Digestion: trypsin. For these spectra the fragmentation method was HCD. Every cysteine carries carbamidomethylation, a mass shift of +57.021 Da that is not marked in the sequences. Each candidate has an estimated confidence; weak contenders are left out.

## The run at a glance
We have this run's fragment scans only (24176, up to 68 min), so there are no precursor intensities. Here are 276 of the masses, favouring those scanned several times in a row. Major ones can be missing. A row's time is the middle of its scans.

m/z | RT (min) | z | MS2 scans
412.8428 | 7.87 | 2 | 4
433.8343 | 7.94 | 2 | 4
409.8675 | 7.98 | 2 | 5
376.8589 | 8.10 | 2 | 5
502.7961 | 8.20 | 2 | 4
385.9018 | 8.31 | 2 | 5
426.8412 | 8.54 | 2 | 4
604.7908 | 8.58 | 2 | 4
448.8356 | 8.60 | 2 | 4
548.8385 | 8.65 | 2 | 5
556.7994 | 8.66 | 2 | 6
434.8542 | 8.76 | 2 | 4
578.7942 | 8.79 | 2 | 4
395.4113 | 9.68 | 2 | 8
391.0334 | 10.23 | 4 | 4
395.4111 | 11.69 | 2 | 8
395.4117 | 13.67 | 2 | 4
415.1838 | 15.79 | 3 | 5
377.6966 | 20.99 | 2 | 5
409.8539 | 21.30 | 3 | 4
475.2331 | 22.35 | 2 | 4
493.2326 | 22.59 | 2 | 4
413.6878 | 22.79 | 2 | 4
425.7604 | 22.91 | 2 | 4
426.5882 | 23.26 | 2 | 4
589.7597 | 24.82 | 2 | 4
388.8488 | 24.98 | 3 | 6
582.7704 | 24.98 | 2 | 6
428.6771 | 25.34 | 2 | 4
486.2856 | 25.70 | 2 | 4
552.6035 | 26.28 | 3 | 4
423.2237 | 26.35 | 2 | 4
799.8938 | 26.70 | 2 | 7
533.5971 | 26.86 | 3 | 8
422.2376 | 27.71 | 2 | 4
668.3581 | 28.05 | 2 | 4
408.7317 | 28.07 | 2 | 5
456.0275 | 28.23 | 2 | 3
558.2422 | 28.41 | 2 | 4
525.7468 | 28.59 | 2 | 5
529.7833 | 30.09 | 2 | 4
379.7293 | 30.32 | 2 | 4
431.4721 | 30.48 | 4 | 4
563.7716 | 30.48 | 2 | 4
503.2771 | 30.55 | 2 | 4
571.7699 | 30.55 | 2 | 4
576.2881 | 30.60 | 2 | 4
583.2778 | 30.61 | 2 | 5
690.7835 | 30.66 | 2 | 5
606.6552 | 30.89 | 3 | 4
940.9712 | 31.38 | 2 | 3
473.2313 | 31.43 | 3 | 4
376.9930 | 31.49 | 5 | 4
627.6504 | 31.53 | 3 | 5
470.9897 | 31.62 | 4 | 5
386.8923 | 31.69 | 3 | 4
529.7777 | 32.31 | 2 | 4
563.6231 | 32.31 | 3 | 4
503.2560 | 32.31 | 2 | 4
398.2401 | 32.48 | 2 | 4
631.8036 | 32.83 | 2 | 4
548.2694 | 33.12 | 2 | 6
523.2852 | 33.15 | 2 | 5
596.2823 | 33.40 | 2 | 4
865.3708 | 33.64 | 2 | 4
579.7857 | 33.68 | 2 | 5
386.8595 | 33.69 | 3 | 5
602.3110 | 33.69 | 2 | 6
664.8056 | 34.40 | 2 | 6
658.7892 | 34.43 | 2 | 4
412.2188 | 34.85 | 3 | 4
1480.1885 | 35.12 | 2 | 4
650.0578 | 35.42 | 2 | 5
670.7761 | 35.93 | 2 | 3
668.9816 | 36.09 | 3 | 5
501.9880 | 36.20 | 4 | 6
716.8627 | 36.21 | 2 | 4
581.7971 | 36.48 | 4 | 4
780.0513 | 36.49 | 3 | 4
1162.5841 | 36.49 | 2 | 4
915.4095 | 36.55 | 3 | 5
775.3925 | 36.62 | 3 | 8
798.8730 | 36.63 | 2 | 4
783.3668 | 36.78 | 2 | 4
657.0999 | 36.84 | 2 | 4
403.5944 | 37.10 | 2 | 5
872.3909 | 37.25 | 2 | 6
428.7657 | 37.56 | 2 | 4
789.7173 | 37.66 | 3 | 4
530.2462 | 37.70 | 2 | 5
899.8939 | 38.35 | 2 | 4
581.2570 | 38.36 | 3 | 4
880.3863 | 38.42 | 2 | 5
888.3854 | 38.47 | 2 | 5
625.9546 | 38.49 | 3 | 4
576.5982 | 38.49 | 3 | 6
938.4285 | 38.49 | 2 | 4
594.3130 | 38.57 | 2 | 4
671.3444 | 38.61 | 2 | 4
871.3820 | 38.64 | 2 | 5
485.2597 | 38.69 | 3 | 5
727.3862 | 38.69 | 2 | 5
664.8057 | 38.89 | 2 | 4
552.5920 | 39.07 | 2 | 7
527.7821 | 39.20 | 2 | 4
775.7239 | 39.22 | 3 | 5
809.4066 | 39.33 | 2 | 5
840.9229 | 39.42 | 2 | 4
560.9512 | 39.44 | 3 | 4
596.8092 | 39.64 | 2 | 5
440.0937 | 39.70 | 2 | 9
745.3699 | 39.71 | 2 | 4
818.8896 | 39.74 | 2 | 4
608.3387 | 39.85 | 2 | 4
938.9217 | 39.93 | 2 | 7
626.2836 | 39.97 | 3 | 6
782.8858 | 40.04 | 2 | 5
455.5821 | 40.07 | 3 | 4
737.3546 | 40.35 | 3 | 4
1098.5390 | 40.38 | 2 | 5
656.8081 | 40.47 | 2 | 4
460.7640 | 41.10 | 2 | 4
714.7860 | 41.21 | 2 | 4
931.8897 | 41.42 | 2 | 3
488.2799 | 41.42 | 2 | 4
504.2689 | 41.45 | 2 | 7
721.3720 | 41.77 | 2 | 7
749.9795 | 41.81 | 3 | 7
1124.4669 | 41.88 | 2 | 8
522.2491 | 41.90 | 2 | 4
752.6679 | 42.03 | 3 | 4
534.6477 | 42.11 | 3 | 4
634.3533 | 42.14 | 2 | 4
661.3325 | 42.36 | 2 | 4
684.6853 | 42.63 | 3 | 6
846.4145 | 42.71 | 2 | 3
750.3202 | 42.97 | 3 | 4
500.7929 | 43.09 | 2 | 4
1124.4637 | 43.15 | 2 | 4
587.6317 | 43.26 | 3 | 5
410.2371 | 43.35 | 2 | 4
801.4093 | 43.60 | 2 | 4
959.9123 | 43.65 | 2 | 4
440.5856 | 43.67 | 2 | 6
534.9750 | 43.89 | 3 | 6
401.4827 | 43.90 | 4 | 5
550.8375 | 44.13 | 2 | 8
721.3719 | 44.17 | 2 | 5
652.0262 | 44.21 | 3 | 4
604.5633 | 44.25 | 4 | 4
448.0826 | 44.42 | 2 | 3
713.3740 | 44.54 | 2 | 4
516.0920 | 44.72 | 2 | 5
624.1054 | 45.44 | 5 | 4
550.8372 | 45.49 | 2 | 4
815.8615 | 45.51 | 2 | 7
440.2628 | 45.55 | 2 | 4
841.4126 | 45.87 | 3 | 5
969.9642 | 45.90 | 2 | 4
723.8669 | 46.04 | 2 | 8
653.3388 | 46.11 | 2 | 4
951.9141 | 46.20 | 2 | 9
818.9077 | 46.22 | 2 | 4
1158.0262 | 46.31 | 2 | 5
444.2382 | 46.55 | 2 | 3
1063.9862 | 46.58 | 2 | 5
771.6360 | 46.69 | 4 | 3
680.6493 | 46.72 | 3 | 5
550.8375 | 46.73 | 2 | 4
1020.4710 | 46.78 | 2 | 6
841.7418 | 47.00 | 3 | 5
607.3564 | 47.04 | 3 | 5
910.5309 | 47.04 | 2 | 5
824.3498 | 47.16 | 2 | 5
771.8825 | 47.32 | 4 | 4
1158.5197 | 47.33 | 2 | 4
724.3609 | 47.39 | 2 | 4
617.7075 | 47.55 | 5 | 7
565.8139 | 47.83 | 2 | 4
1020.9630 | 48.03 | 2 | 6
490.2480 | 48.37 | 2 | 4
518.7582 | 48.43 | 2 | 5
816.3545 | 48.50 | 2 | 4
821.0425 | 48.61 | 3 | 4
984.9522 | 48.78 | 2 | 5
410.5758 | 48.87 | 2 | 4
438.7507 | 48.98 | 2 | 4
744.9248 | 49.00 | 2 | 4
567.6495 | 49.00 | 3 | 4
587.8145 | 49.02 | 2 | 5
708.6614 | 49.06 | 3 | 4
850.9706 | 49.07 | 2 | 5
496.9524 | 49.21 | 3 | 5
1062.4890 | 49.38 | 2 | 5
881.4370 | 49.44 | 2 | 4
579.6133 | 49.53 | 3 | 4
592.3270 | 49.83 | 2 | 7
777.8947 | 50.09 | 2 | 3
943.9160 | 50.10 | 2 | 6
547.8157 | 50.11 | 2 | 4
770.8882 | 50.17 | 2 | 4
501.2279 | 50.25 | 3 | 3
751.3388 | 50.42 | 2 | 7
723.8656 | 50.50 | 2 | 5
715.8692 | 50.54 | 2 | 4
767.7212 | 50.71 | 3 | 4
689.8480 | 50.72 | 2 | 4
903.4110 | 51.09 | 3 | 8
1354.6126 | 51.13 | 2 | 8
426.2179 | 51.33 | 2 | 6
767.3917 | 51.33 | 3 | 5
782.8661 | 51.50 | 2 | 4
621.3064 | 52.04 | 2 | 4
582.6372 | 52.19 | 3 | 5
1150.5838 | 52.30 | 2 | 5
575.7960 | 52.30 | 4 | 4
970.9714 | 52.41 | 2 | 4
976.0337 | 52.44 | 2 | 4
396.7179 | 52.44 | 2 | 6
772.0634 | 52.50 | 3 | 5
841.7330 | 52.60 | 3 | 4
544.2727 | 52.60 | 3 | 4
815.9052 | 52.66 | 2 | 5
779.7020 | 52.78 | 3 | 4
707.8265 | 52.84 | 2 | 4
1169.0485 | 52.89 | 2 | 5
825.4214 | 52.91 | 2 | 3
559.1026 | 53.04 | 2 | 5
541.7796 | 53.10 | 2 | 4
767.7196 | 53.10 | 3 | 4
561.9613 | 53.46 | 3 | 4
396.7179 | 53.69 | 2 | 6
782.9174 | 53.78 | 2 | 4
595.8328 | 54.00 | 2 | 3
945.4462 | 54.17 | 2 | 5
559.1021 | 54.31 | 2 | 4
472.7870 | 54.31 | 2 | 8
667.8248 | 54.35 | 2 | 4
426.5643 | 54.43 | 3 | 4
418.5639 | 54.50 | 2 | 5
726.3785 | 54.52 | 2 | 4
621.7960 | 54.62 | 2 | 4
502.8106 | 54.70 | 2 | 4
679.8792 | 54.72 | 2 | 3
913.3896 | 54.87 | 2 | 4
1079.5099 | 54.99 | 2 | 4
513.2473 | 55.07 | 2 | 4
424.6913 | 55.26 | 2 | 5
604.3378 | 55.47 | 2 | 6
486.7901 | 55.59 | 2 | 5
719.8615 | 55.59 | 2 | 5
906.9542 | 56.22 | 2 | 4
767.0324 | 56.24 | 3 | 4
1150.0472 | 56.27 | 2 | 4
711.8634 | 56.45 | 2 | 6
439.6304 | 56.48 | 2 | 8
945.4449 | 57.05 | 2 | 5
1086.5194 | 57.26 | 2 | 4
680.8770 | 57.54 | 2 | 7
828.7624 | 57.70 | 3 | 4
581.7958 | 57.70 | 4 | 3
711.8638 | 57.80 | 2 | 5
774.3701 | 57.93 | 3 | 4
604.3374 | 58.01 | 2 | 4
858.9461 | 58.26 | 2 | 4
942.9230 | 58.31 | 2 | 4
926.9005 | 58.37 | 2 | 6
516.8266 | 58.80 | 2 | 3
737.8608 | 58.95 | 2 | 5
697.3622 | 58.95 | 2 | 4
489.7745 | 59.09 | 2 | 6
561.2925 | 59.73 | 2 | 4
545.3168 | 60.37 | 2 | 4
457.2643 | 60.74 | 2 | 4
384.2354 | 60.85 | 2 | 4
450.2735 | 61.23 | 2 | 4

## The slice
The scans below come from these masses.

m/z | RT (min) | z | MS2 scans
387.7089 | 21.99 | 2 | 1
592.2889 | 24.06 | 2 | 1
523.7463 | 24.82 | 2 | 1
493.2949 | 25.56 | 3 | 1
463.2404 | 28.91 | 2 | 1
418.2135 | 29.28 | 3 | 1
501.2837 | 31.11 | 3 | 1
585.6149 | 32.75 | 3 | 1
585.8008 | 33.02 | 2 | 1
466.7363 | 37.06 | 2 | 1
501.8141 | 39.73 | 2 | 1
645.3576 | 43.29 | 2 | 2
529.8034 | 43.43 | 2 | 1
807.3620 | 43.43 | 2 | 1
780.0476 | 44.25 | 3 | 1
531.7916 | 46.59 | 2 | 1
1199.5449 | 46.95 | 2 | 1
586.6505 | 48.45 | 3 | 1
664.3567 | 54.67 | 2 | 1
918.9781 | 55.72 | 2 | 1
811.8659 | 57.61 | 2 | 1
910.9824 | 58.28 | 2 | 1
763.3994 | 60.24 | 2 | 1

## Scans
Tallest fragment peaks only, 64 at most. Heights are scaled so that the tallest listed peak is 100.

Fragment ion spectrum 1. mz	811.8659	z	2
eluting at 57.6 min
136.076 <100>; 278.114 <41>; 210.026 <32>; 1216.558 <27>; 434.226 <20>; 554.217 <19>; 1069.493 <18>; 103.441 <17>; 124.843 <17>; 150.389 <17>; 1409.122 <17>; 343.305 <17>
Annotation: 136.076: Imm-Y | 278.114: YN internal | 434.226: y4 | 554.217: b4 | 1069.493: y9 | 1216.558: y10
Putative peptide: [Acetyl]-SYNFEELTYSEAK, probability 0.90

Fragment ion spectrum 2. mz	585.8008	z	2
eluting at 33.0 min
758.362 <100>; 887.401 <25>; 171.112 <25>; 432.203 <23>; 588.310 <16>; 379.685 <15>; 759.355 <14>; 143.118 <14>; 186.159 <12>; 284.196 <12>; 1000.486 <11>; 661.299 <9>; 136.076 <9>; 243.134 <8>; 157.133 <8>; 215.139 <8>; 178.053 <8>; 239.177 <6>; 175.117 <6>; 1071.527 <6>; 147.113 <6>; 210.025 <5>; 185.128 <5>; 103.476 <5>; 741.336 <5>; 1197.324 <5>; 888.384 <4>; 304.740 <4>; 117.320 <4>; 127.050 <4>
Annotation: 143.118: a2 | 157.133: AI-CO internal | 171.112: b2 | 175.117: y1 | 185.128: AI internal | 215.139: IE-CO internal | 243.134: IE internal | 284.196: b3 | 379.685: y6 2+ | 432.203: y3 | 661.299: y5 | 741.336: y6-NH3 | 758.362: y6 | 887.401: y7 | 1000.486: y8 | 1071.527: y9
Putative peptide: VAIEPTQPCR, probability 0.99

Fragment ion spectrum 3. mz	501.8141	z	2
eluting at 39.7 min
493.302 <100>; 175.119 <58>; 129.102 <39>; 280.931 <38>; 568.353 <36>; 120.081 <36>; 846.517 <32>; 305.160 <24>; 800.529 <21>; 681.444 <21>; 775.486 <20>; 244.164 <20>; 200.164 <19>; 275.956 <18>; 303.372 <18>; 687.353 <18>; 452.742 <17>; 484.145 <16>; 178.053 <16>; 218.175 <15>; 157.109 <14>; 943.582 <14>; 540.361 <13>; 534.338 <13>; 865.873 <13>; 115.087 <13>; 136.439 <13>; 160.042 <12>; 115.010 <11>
Annotation: 120.081: Imm-F | 157.109: y1-H2O | 175.119: y1 | 305.160: y2-NH3 | 493.302: p-NH3 2+ | 534.338: y4 | 540.361: a6 | 568.353: b6 | 681.444: b7 | 775.486: y7 | 846.517: y8
Putative peptide: RAAGLVIFR, probability 0.99

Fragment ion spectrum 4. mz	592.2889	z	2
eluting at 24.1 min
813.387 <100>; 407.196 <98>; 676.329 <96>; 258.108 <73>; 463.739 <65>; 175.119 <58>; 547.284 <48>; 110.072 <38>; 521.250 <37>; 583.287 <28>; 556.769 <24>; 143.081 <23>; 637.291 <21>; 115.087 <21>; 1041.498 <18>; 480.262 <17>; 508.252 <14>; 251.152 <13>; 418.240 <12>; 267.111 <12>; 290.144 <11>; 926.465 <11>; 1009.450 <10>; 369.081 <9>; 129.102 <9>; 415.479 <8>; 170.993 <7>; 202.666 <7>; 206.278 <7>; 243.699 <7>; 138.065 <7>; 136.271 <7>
Annotation: 110.072: Imm-H | 115.087: a2 | 143.081: b2 | 175.119: y1 | 251.152: LH internal | 258.108: b3 | 267.111: HE internal | 290.144: y2 | 407.196: y6 2+ | 418.240: y3 | 463.739: y7 2+ | 508.252: b5 | 521.250: y8 2+ | 547.284: y4 | 556.769: y9 2+ | 583.287: p-H2O 2+ | 637.291: b6 | 676.329: y5 | 813.387: y6 | 926.465: y7 | 1009.450: b9 | 1041.498: y8
Putative peptide: AADLHEEKDR, probability 0.99

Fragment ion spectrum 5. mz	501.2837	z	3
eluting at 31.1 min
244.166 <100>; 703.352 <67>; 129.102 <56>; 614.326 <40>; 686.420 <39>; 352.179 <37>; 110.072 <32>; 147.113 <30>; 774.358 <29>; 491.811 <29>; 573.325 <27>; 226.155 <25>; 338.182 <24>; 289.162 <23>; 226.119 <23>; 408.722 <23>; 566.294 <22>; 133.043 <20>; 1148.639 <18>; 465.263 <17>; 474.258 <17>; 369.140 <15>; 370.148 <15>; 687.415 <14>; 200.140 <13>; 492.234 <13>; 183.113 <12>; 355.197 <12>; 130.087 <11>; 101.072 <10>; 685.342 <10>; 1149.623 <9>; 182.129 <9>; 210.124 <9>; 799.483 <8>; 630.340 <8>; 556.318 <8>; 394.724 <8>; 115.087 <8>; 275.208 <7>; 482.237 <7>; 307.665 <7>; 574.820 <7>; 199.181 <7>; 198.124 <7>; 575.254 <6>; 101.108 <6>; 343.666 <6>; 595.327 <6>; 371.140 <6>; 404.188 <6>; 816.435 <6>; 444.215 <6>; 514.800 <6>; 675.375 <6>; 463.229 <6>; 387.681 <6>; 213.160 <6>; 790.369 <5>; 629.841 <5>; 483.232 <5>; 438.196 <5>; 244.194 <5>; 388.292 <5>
Annotation: 101.072: Imm-Q | 101.108: a1 | 110.072: Imm-H | 129.102: y1-H2O | 130.087: y1-NH3 | 147.113: y1 | 198.124: PQ-CO internal | 213.160: LV internal | 226.119: PQ internal | 226.155: b2 | 244.166: y2 | 343.666: b6-NH3 2+ | 352.179: b6 2+ | 355.197: y3-H2O | 408.722: b7 2+ | 438.196: PQPD internal | 463.229: PDHI internal | 465.263: b8 2+ | 474.258: y4 | 514.800: b9 2+ | 556.318: b10-H2O 2+ | 566.294: b5 | 573.325: y5 | 574.820: y10 2+ | 575.254: PQPDH internal | 629.841: b11 2+ | 630.340: y11-NH3 2+ | 685.342: b6-H2O | 703.352: b6 | 816.435: b7 | 1148.639: y10
Putative peptide: KPQPDHILVTEPK, probability 0.98

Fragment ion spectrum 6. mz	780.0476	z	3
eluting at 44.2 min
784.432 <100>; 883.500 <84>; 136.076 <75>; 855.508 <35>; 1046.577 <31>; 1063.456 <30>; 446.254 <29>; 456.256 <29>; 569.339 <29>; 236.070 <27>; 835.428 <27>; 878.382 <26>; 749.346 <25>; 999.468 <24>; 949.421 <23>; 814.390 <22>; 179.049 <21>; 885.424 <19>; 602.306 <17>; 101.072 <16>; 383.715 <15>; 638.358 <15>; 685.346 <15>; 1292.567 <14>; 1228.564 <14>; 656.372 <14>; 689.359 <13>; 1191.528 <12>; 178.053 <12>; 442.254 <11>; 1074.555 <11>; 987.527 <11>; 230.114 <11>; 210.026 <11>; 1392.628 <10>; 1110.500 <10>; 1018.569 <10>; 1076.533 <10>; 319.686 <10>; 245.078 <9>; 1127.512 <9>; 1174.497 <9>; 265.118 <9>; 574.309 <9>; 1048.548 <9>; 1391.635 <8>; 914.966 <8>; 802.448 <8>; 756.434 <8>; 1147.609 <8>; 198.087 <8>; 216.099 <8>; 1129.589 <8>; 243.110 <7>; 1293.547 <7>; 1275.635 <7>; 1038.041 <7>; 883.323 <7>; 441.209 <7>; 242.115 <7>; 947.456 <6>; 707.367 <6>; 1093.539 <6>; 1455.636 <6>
Annotation: 101.072: Imm-Q | 136.076: Imm-Y | 179.049: y1 | 198.087: SQ-H2O internal | 216.099: SQ internal | 230.114: TQ internal | 236.070: y2 | 243.110: QN internal | 265.118: YT internal | 319.686: b6-H2O 2+ | 383.715: b7-H2O 2+ | 442.254: b8 2+ | 456.256: b4 | 569.339: b5 | 574.309: b10 2+ | 602.306: y5 | 638.358: b6-H2O | 656.372: b6 | 685.346: y6-CH4SO | 749.346: y6 | 756.434: a7 | 784.432: b7 | 814.390: y7-CH4SO | 855.508: a8 | 878.382: y7 | 883.500: b8 | 885.424: y8-CH4SO | 949.421: y8 | 999.468: y9-CH4SO | 1063.456: y9 | 1129.589: b10-H2O | 1147.609: b10 | 1174.497: y10-NH3 | 1191.528: y10 | 1292.567: y11 | 1391.635: y12-CH4SO | 1392.628: y12-CH4SO iso1 | 1455.636: y12
Putative peptide: RIADISQVYTQNAEM[Oxidation]RPLGC, probability 0.99

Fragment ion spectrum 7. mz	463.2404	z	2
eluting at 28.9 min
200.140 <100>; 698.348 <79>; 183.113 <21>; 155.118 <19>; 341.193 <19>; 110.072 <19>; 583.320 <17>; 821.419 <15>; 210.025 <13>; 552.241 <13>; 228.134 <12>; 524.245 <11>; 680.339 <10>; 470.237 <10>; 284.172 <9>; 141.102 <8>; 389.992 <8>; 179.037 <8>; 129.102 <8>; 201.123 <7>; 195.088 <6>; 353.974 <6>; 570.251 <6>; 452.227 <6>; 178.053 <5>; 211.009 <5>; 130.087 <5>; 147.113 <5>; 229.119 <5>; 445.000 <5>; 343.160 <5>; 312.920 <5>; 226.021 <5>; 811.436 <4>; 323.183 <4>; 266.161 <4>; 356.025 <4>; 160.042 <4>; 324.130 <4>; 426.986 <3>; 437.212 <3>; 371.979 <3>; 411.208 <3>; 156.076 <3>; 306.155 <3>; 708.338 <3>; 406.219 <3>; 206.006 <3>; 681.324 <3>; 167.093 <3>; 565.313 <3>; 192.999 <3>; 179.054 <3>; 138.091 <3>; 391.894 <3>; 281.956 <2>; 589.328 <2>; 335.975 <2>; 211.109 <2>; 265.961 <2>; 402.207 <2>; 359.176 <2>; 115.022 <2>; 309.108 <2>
Annotation: 110.072: Imm-H | 129.102: y1-H2O | 130.087: y1-NH3 | 147.113: y1 | 167.093: GH-CO internal | 195.088: GH internal | 200.140: a2 | 201.123: ID-CO internal | 211.109: b2-NH3 | 228.134: b2 | 229.119: ID internal | 266.161: y2-H2O | 284.172: y2 | 323.183: y3-H2O | 324.130: EGH internal | 341.193: y3 | 343.160: b3 | 406.219: y7 2+ | 437.212: LEGH internal | 452.227: y4-H2O | 470.237: y4 | 565.313: y5-H2O | 583.320: y5 | 680.339: y6-H2O | 681.324: y6-NH3 | 698.348: y6 | 811.436: y7
Putative peptide: NIDLEGHK, probability 0.99

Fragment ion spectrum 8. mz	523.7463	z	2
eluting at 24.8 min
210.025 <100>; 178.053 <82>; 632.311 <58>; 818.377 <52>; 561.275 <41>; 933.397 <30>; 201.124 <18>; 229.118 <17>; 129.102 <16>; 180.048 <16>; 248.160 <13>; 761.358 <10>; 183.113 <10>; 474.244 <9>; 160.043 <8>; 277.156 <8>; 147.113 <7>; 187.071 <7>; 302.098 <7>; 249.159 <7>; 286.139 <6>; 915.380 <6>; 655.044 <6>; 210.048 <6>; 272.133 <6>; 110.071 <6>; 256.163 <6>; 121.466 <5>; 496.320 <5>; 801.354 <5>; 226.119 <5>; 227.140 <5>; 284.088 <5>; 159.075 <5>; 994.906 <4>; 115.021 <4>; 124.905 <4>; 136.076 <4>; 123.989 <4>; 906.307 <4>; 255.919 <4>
Annotation: 159.075: AS internal | 187.071: GE internal | 201.124: a2 | 229.118: b2 | 272.133: y2-NH3 | 284.088: DGE-H2O internal | 286.139: b3 | 302.098: DGE internal | 474.244: y4 | 561.275: y5 | 632.311: y6 | 761.358: y7 | 801.354: y8-NH3 | 818.377: y8 | 915.380: y9-H2O | 933.397: y9
Putative peptide: LDGEASANNR, probability 0.85 or IDGEASANNR, probability 0.15

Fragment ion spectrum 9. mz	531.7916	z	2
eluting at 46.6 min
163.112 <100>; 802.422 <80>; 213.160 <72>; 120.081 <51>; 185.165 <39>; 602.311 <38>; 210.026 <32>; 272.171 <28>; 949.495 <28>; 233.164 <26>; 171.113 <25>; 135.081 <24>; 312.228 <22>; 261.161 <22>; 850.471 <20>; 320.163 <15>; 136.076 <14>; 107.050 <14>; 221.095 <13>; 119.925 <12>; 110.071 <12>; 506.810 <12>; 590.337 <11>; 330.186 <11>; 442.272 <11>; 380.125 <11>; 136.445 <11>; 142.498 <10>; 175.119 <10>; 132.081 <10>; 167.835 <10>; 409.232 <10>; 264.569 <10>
Annotation: 120.081: Imm-F | 175.119: y1 | 233.164: a2 | 261.161: b2 | 272.171: y2 | 330.186: b3-H2O | 442.272: y4 | 602.311: y5 | 802.422: y7 | 949.495: y8
Putative peptide: IFSICAVPR, probability 0.99

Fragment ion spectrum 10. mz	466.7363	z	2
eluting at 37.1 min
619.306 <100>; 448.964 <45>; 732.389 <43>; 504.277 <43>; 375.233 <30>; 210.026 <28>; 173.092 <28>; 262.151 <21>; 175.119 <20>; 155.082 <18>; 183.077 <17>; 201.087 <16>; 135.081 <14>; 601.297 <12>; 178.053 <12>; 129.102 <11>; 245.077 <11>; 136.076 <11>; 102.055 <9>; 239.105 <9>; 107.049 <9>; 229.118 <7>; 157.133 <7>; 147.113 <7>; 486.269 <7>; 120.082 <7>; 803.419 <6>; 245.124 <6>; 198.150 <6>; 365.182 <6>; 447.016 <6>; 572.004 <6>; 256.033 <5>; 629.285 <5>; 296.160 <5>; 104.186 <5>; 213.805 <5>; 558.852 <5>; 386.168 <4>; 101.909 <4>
Annotation: 102.055: a1 | 173.092: a2 | 175.119: y1 | 183.077: b2-H2O | 201.087: b2 | 229.118: LD internal | 245.077: DE internal | 245.124: y2-NH3 | 262.151: y2 | 296.160: b3-H2O | 375.233: y3 | 486.269: y4-H2O | 504.277: y4 | 601.297: y5-H2O | 619.306: y5 | 732.389: y6 | 803.419: y7
Putative peptide: EALDELSR, probability 0.99

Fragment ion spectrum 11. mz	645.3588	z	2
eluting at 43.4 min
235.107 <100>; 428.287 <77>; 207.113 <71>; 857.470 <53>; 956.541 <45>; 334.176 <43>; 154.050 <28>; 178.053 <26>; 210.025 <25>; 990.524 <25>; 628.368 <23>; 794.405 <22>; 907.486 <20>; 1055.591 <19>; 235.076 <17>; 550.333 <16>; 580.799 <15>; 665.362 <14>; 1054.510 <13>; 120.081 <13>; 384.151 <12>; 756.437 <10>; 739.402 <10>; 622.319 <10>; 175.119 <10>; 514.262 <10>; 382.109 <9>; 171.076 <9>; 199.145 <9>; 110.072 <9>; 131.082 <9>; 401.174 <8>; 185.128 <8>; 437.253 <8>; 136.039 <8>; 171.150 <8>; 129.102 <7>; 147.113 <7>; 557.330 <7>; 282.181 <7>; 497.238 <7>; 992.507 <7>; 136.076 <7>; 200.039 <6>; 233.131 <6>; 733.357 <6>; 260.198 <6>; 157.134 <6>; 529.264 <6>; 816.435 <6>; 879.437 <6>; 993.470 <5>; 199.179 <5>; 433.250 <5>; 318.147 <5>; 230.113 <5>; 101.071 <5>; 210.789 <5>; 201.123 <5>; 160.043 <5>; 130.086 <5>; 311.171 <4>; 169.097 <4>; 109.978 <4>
Annotation: 101.071: Imm-Q | 120.081: Imm-F | 129.102: y1-H2O | 130.086: y1-NH3 | 147.113: y1 | 157.134: AL-CO internal | 169.097: PA internal | 171.150: VV-CO internal | 185.128: AL internal | 199.145: VV internal | 201.123: VT internal | 207.113: a2 | 230.113: TQ internal | 235.107: b2 | 260.198: y2 | 282.181: PAL internal | 334.176: b3 | 428.287: y4 | 433.250: b4 | 557.330: y5 | 628.368: y6 | 739.402: y7-NH3 | 756.437: y7 | 857.470: y8 | 956.541: y9
Putative peptide: SFVVTQAEPALK, probability 0.99

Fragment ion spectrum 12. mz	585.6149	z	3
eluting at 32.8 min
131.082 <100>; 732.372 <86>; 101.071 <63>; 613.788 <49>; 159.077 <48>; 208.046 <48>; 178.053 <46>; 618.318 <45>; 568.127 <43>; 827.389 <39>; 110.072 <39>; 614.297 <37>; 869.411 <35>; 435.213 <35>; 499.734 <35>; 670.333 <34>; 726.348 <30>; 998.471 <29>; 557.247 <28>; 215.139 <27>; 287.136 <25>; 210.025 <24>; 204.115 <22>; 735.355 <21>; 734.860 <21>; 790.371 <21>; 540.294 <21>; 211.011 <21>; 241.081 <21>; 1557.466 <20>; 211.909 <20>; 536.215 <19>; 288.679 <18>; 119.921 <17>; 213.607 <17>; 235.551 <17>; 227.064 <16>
Annotation: 101.071: Imm-Q | 110.072: Imm-H | 131.082: a2 | 159.077: b2 | 287.136: b3 | 435.213: y8 2+ | 499.734: y9 2+ | 557.247: y10 2+ | 613.788: y11 2+ | 618.318: y6 | 670.333: y12 2+ | 726.348: y13-NH3 2+ | 732.372: y7 | 734.860: y13 2+ | 790.371: y14-NH3 2+ | 869.411: y8 | 998.471: y9
Putative peptide: SAQEILDEHNGTTSPR, probability 0.99

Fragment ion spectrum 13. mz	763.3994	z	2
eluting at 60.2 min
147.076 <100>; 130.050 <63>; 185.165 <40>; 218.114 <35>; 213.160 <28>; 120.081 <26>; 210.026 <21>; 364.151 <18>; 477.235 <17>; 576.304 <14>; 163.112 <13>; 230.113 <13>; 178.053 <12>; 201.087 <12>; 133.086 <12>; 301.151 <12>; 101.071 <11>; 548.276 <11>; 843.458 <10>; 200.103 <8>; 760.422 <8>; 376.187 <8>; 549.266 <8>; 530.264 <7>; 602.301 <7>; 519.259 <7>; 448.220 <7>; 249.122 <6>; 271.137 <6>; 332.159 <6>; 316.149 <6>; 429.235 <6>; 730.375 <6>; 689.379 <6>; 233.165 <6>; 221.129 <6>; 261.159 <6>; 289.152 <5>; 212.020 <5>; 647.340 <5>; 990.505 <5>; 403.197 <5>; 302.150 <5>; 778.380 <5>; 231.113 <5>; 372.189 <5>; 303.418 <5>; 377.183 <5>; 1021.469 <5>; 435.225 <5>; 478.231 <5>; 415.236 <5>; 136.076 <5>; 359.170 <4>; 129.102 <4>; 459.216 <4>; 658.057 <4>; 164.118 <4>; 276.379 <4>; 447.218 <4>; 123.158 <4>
Annotation: 101.071: Imm-Q | 120.081: Imm-F | 130.050: y1-NH3 | 147.076: y1 | 185.165: a2 | 200.103: y2-H2O | 201.087: y2-NH3 | 213.160: b2 | 218.114: y2 | 221.129: TF-CO internal | 230.113: TQ internal | 231.113: TF-H2O internal | 233.165: FL-CO internal | 249.122: TF internal | 261.159: FL internal | 289.152: y3 | 301.151: TQA internal | 316.149: VTD internal | 359.170: FTQ-H2O internal | 364.151: TDF internal | 372.189: TQAA internal | 376.187: DFL internal | 377.183: FTQ internal | 429.235: b4 | 448.220: FTQA internal | 477.235: TDFL internal | 478.231: TFTQ internal | 576.304: b5 | 760.422: b7 | 843.458: b8-H2O
Putative peptide: IVTDFLATFTQAAQ, probability 0.99

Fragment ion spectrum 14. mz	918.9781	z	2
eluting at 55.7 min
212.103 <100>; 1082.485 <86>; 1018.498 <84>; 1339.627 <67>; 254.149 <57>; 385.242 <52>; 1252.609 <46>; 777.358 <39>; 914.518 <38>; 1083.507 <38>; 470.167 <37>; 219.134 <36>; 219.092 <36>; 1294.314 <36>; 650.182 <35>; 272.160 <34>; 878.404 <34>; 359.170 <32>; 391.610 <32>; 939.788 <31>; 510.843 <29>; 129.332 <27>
Annotation: 254.149: b3-H2O | 272.160: b3 | 385.242: b4 | 777.358: y6 | 878.404: y7 | 1018.498: y9-CH4SO | 1082.485: y9 | 1252.609: y11 | 1339.627: y12
Putative peptide: ASIILSGLGFTPEM[Oxidation]QTR, probability 0.90

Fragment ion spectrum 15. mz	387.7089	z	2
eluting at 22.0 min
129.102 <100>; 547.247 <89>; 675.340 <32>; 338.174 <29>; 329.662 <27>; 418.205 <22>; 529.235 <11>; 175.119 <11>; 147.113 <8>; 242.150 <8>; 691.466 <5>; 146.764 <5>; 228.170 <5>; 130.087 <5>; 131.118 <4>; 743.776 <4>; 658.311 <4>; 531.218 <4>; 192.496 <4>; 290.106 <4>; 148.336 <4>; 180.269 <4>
Annotation: 175.119: y1 | 228.170: b2 | 529.235: y5-H2O | 547.247: y5
Putative peptide: KVDADAR, probability 0.45 or VKDADAR, probability 0.10

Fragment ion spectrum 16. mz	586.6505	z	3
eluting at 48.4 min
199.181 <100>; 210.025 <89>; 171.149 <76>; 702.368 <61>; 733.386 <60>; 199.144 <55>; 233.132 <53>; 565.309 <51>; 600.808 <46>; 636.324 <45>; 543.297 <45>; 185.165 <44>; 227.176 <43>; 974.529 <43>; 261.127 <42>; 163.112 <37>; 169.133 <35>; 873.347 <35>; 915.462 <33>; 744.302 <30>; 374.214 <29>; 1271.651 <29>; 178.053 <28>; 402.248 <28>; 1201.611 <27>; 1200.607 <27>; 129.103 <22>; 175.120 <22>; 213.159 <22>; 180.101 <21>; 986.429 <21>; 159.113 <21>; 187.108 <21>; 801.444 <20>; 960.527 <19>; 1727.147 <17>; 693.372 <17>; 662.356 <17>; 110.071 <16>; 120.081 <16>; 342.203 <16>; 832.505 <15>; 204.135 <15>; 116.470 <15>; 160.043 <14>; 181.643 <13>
Annotation: 110.071: Imm-H | 175.120: y1 | 199.181: a2 | 227.176: b2 | 374.214: b3 | 402.248: y3 | 543.297: y9 2+ | 565.309: y4 | 600.808: y10 2+ | 636.324: y11 2+ | 702.368: y5 | 801.444: y6 | 915.462: y7 | 1200.607: y10 | 1201.611: y10 iso1 | 1271.651: y11
Putative peptide: LIM[Oxidation]LAN[Deamidated]GLNVHYINR, probability 0.90

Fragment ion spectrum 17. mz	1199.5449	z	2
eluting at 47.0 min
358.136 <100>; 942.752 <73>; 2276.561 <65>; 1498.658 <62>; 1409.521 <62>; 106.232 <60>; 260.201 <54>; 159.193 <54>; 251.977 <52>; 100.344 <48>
Annotation: 260.201: y2 | 358.136: b4 | 1498.658: y13
Putative peptide: ANGDIGSADVQM[Oxidation]SADNENFSVLK, probability 0.60

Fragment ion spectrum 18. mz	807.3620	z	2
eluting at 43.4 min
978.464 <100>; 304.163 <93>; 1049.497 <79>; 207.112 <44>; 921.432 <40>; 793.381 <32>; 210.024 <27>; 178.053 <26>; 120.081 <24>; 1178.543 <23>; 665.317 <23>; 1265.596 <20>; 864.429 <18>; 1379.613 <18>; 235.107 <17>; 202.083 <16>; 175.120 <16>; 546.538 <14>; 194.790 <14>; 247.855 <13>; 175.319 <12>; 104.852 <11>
Annotation: 120.081: Imm-F | 175.120: y1 | 202.083: GGS internal | 207.112: a2 | 235.107: b2 | 304.163: y2 | 665.317: y5 | 793.381: y7 | 864.429: y8 | 921.432: y9 | 978.464: y10 | 1049.497: y11 | 1178.543: y12 | 1265.596: y13 | 1379.613: y15
Putative peptide: SFGGSEAGGAGAVFDER, probability 0.99

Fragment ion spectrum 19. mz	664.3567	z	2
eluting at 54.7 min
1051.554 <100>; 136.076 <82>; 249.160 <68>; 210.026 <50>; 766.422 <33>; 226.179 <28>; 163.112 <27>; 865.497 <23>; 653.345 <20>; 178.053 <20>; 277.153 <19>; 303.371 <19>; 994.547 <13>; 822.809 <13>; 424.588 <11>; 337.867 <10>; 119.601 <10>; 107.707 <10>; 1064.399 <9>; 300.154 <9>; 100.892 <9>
Annotation: 136.076: Imm-Y | 249.160: a2 | 277.153: b2 | 300.154: IGE internal | 653.345: y5 | 766.422: y6 | 865.497: y7 | 994.547: y8 | 1051.554: y9
Putative peptide: YIGEVLYFAPR, probability 0.99

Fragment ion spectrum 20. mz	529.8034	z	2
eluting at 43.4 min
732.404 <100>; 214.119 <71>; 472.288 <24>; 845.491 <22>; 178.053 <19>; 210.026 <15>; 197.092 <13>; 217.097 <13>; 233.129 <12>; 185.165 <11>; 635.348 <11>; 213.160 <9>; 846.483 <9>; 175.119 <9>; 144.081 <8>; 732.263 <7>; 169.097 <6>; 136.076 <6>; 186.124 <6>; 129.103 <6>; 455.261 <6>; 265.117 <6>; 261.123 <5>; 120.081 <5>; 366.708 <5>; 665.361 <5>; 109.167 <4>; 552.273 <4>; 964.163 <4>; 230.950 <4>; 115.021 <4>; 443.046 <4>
Annotation: 136.076: Imm-Y | 175.119: y1 | 186.124: a2 | 197.092: b2-NH3 | 214.119: b2 | 233.129: PY-CO internal | 261.123: PY internal | 366.708: y6 2+ | 455.261: y4-NH3 | 472.288: y4 | 635.348: y5 | 732.404: y6 | 845.491: y7
Putative peptide: VNLPYPVTR, probability 0.99

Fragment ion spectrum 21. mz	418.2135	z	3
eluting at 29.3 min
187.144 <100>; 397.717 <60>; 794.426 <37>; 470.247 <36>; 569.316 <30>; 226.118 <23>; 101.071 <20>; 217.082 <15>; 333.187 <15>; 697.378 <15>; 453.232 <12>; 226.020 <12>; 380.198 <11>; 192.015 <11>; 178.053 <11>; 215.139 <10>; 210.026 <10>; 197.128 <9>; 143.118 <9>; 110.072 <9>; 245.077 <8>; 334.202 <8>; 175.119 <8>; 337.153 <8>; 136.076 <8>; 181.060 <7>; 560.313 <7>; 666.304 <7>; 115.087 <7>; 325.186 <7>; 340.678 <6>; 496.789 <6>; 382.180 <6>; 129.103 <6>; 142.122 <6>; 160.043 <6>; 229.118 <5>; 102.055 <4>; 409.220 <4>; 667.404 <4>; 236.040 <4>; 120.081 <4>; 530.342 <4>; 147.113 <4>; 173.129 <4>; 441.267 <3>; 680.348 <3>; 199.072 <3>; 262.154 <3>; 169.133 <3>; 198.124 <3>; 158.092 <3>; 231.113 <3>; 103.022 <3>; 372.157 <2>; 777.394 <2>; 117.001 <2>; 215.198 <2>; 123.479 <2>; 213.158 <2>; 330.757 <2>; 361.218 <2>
Annotation: 101.071: Imm-Q | 102.055: Imm-E | 110.072: Imm-H | 158.092: y1-NH3 | 175.119: y1 | 187.144: a2 | 197.128: b2-H2O | 198.124: PQ-CO internal | 215.139: b2 | 217.082: DE-CO internal | 226.118: PQ internal | 229.118: LD internal | 245.077: DE internal | 262.154: y2 | 325.186: PQV internal | 333.187: y3 | 340.678: y6-NH3 2+ | 397.717: y7 2+ | 453.232: y8-H2O 2+ | 470.247: y4 | 569.316: y5 | 666.304: b6-H2O | 680.348: y6-NH3 | 697.378: y6 | 777.394: y7-NH3 | 794.426: y7
Putative peptide: TLDEPQVHASR, probability 0.99

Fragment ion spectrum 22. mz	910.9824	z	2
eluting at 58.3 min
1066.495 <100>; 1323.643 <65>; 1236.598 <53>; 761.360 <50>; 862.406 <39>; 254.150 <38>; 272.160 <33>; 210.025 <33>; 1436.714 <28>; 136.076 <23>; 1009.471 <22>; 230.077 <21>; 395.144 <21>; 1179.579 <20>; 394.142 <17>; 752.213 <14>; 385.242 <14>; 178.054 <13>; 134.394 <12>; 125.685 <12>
Compared with scan 14, the neutral mass is about 15.99 Da lighter. The peaks in common include scan 14's b3 and b4. Moved by the same mass: scan 14's y6 to 761.360, y7 to 862.406, y9 to 1066.495, y11 to 1236.598, y12 to 1323.643.
Annotation: 254.150: b3-H2O | 272.160: b3 | 385.242: b4 | 761.360: y6 | 862.406: y7 | 1009.471: y8 | 1066.495: y9 | 1179.579: y10 | 1236.598: y11 | 1323.643: y12 | 1436.714: y13
Putative peptide: ASIILSGLGFTPEMQTR, probability 0.99

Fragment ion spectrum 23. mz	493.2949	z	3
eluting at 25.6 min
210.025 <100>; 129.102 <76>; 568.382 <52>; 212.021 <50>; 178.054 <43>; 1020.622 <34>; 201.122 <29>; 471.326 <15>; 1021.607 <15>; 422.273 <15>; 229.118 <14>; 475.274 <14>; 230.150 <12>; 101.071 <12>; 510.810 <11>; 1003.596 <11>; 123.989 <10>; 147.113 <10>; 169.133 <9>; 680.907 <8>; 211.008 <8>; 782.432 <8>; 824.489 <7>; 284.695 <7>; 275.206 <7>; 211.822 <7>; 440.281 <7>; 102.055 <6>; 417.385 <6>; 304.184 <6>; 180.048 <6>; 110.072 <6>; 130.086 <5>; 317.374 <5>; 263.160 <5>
Annotation: 101.071: Imm-Q | 102.055: Imm-E | 129.102: y1-H2O | 130.086: y1-NH3 | 147.113: y1 | 201.122: a2 | 229.118: b2 | 275.206: y2 | 284.695: y5 2+ | 422.273: PPVK internal | 471.326: y4 | 510.810: y9 2+ | 568.382: y5 | 680.907: y12-H2O 2+ | 782.432: b7 | 824.489: y7 | 1003.596: y9-NH3 | 1020.622: y9
Putative peptide: VETKPVQQPPVKK, probability 0.99

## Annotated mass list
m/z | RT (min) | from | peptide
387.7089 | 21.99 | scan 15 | KVDADAR (only a guess)
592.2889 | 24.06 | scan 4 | AADLHEEKDR
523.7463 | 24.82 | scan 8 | LDGEASANNR
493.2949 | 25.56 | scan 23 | VETKPVQQPPVKK
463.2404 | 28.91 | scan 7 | NIDLEGHK
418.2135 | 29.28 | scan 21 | TLDEPQVHASR
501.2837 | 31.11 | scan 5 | KPQPDHILVTEPK
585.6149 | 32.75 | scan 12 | SAQEILDEHNGTTSPR
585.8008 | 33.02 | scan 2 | VAIEPTQPCR
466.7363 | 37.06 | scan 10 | EALDELSR
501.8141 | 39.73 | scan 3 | RAAGLVIFR
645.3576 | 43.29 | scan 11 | SFVVTQAEPALK
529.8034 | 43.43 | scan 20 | VNLPYPVTR
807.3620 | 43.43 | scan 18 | SFGGSEAGGAGAVFDER
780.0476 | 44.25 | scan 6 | RIADISQVYTQNAEM[Oxidation]RPLGC
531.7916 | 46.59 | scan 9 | IFSICAVPR
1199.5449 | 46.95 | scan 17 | ANGDIGSADVQM[Oxidation]SADNENFSVLK (uncertain)
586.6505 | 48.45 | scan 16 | LIM[Oxidation]LAN[Deamidated]GLNVHYINR
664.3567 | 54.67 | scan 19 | YIGEVLYFAPR
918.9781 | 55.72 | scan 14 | ASIILSGLGFTPEM[Oxidation]QTR
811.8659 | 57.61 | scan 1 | [Acetyl]-SYNFEELTYSEAK
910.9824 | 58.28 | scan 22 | ASIILSGLGFTPEMQTR
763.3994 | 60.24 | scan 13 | IVTDFLATFTQAAQ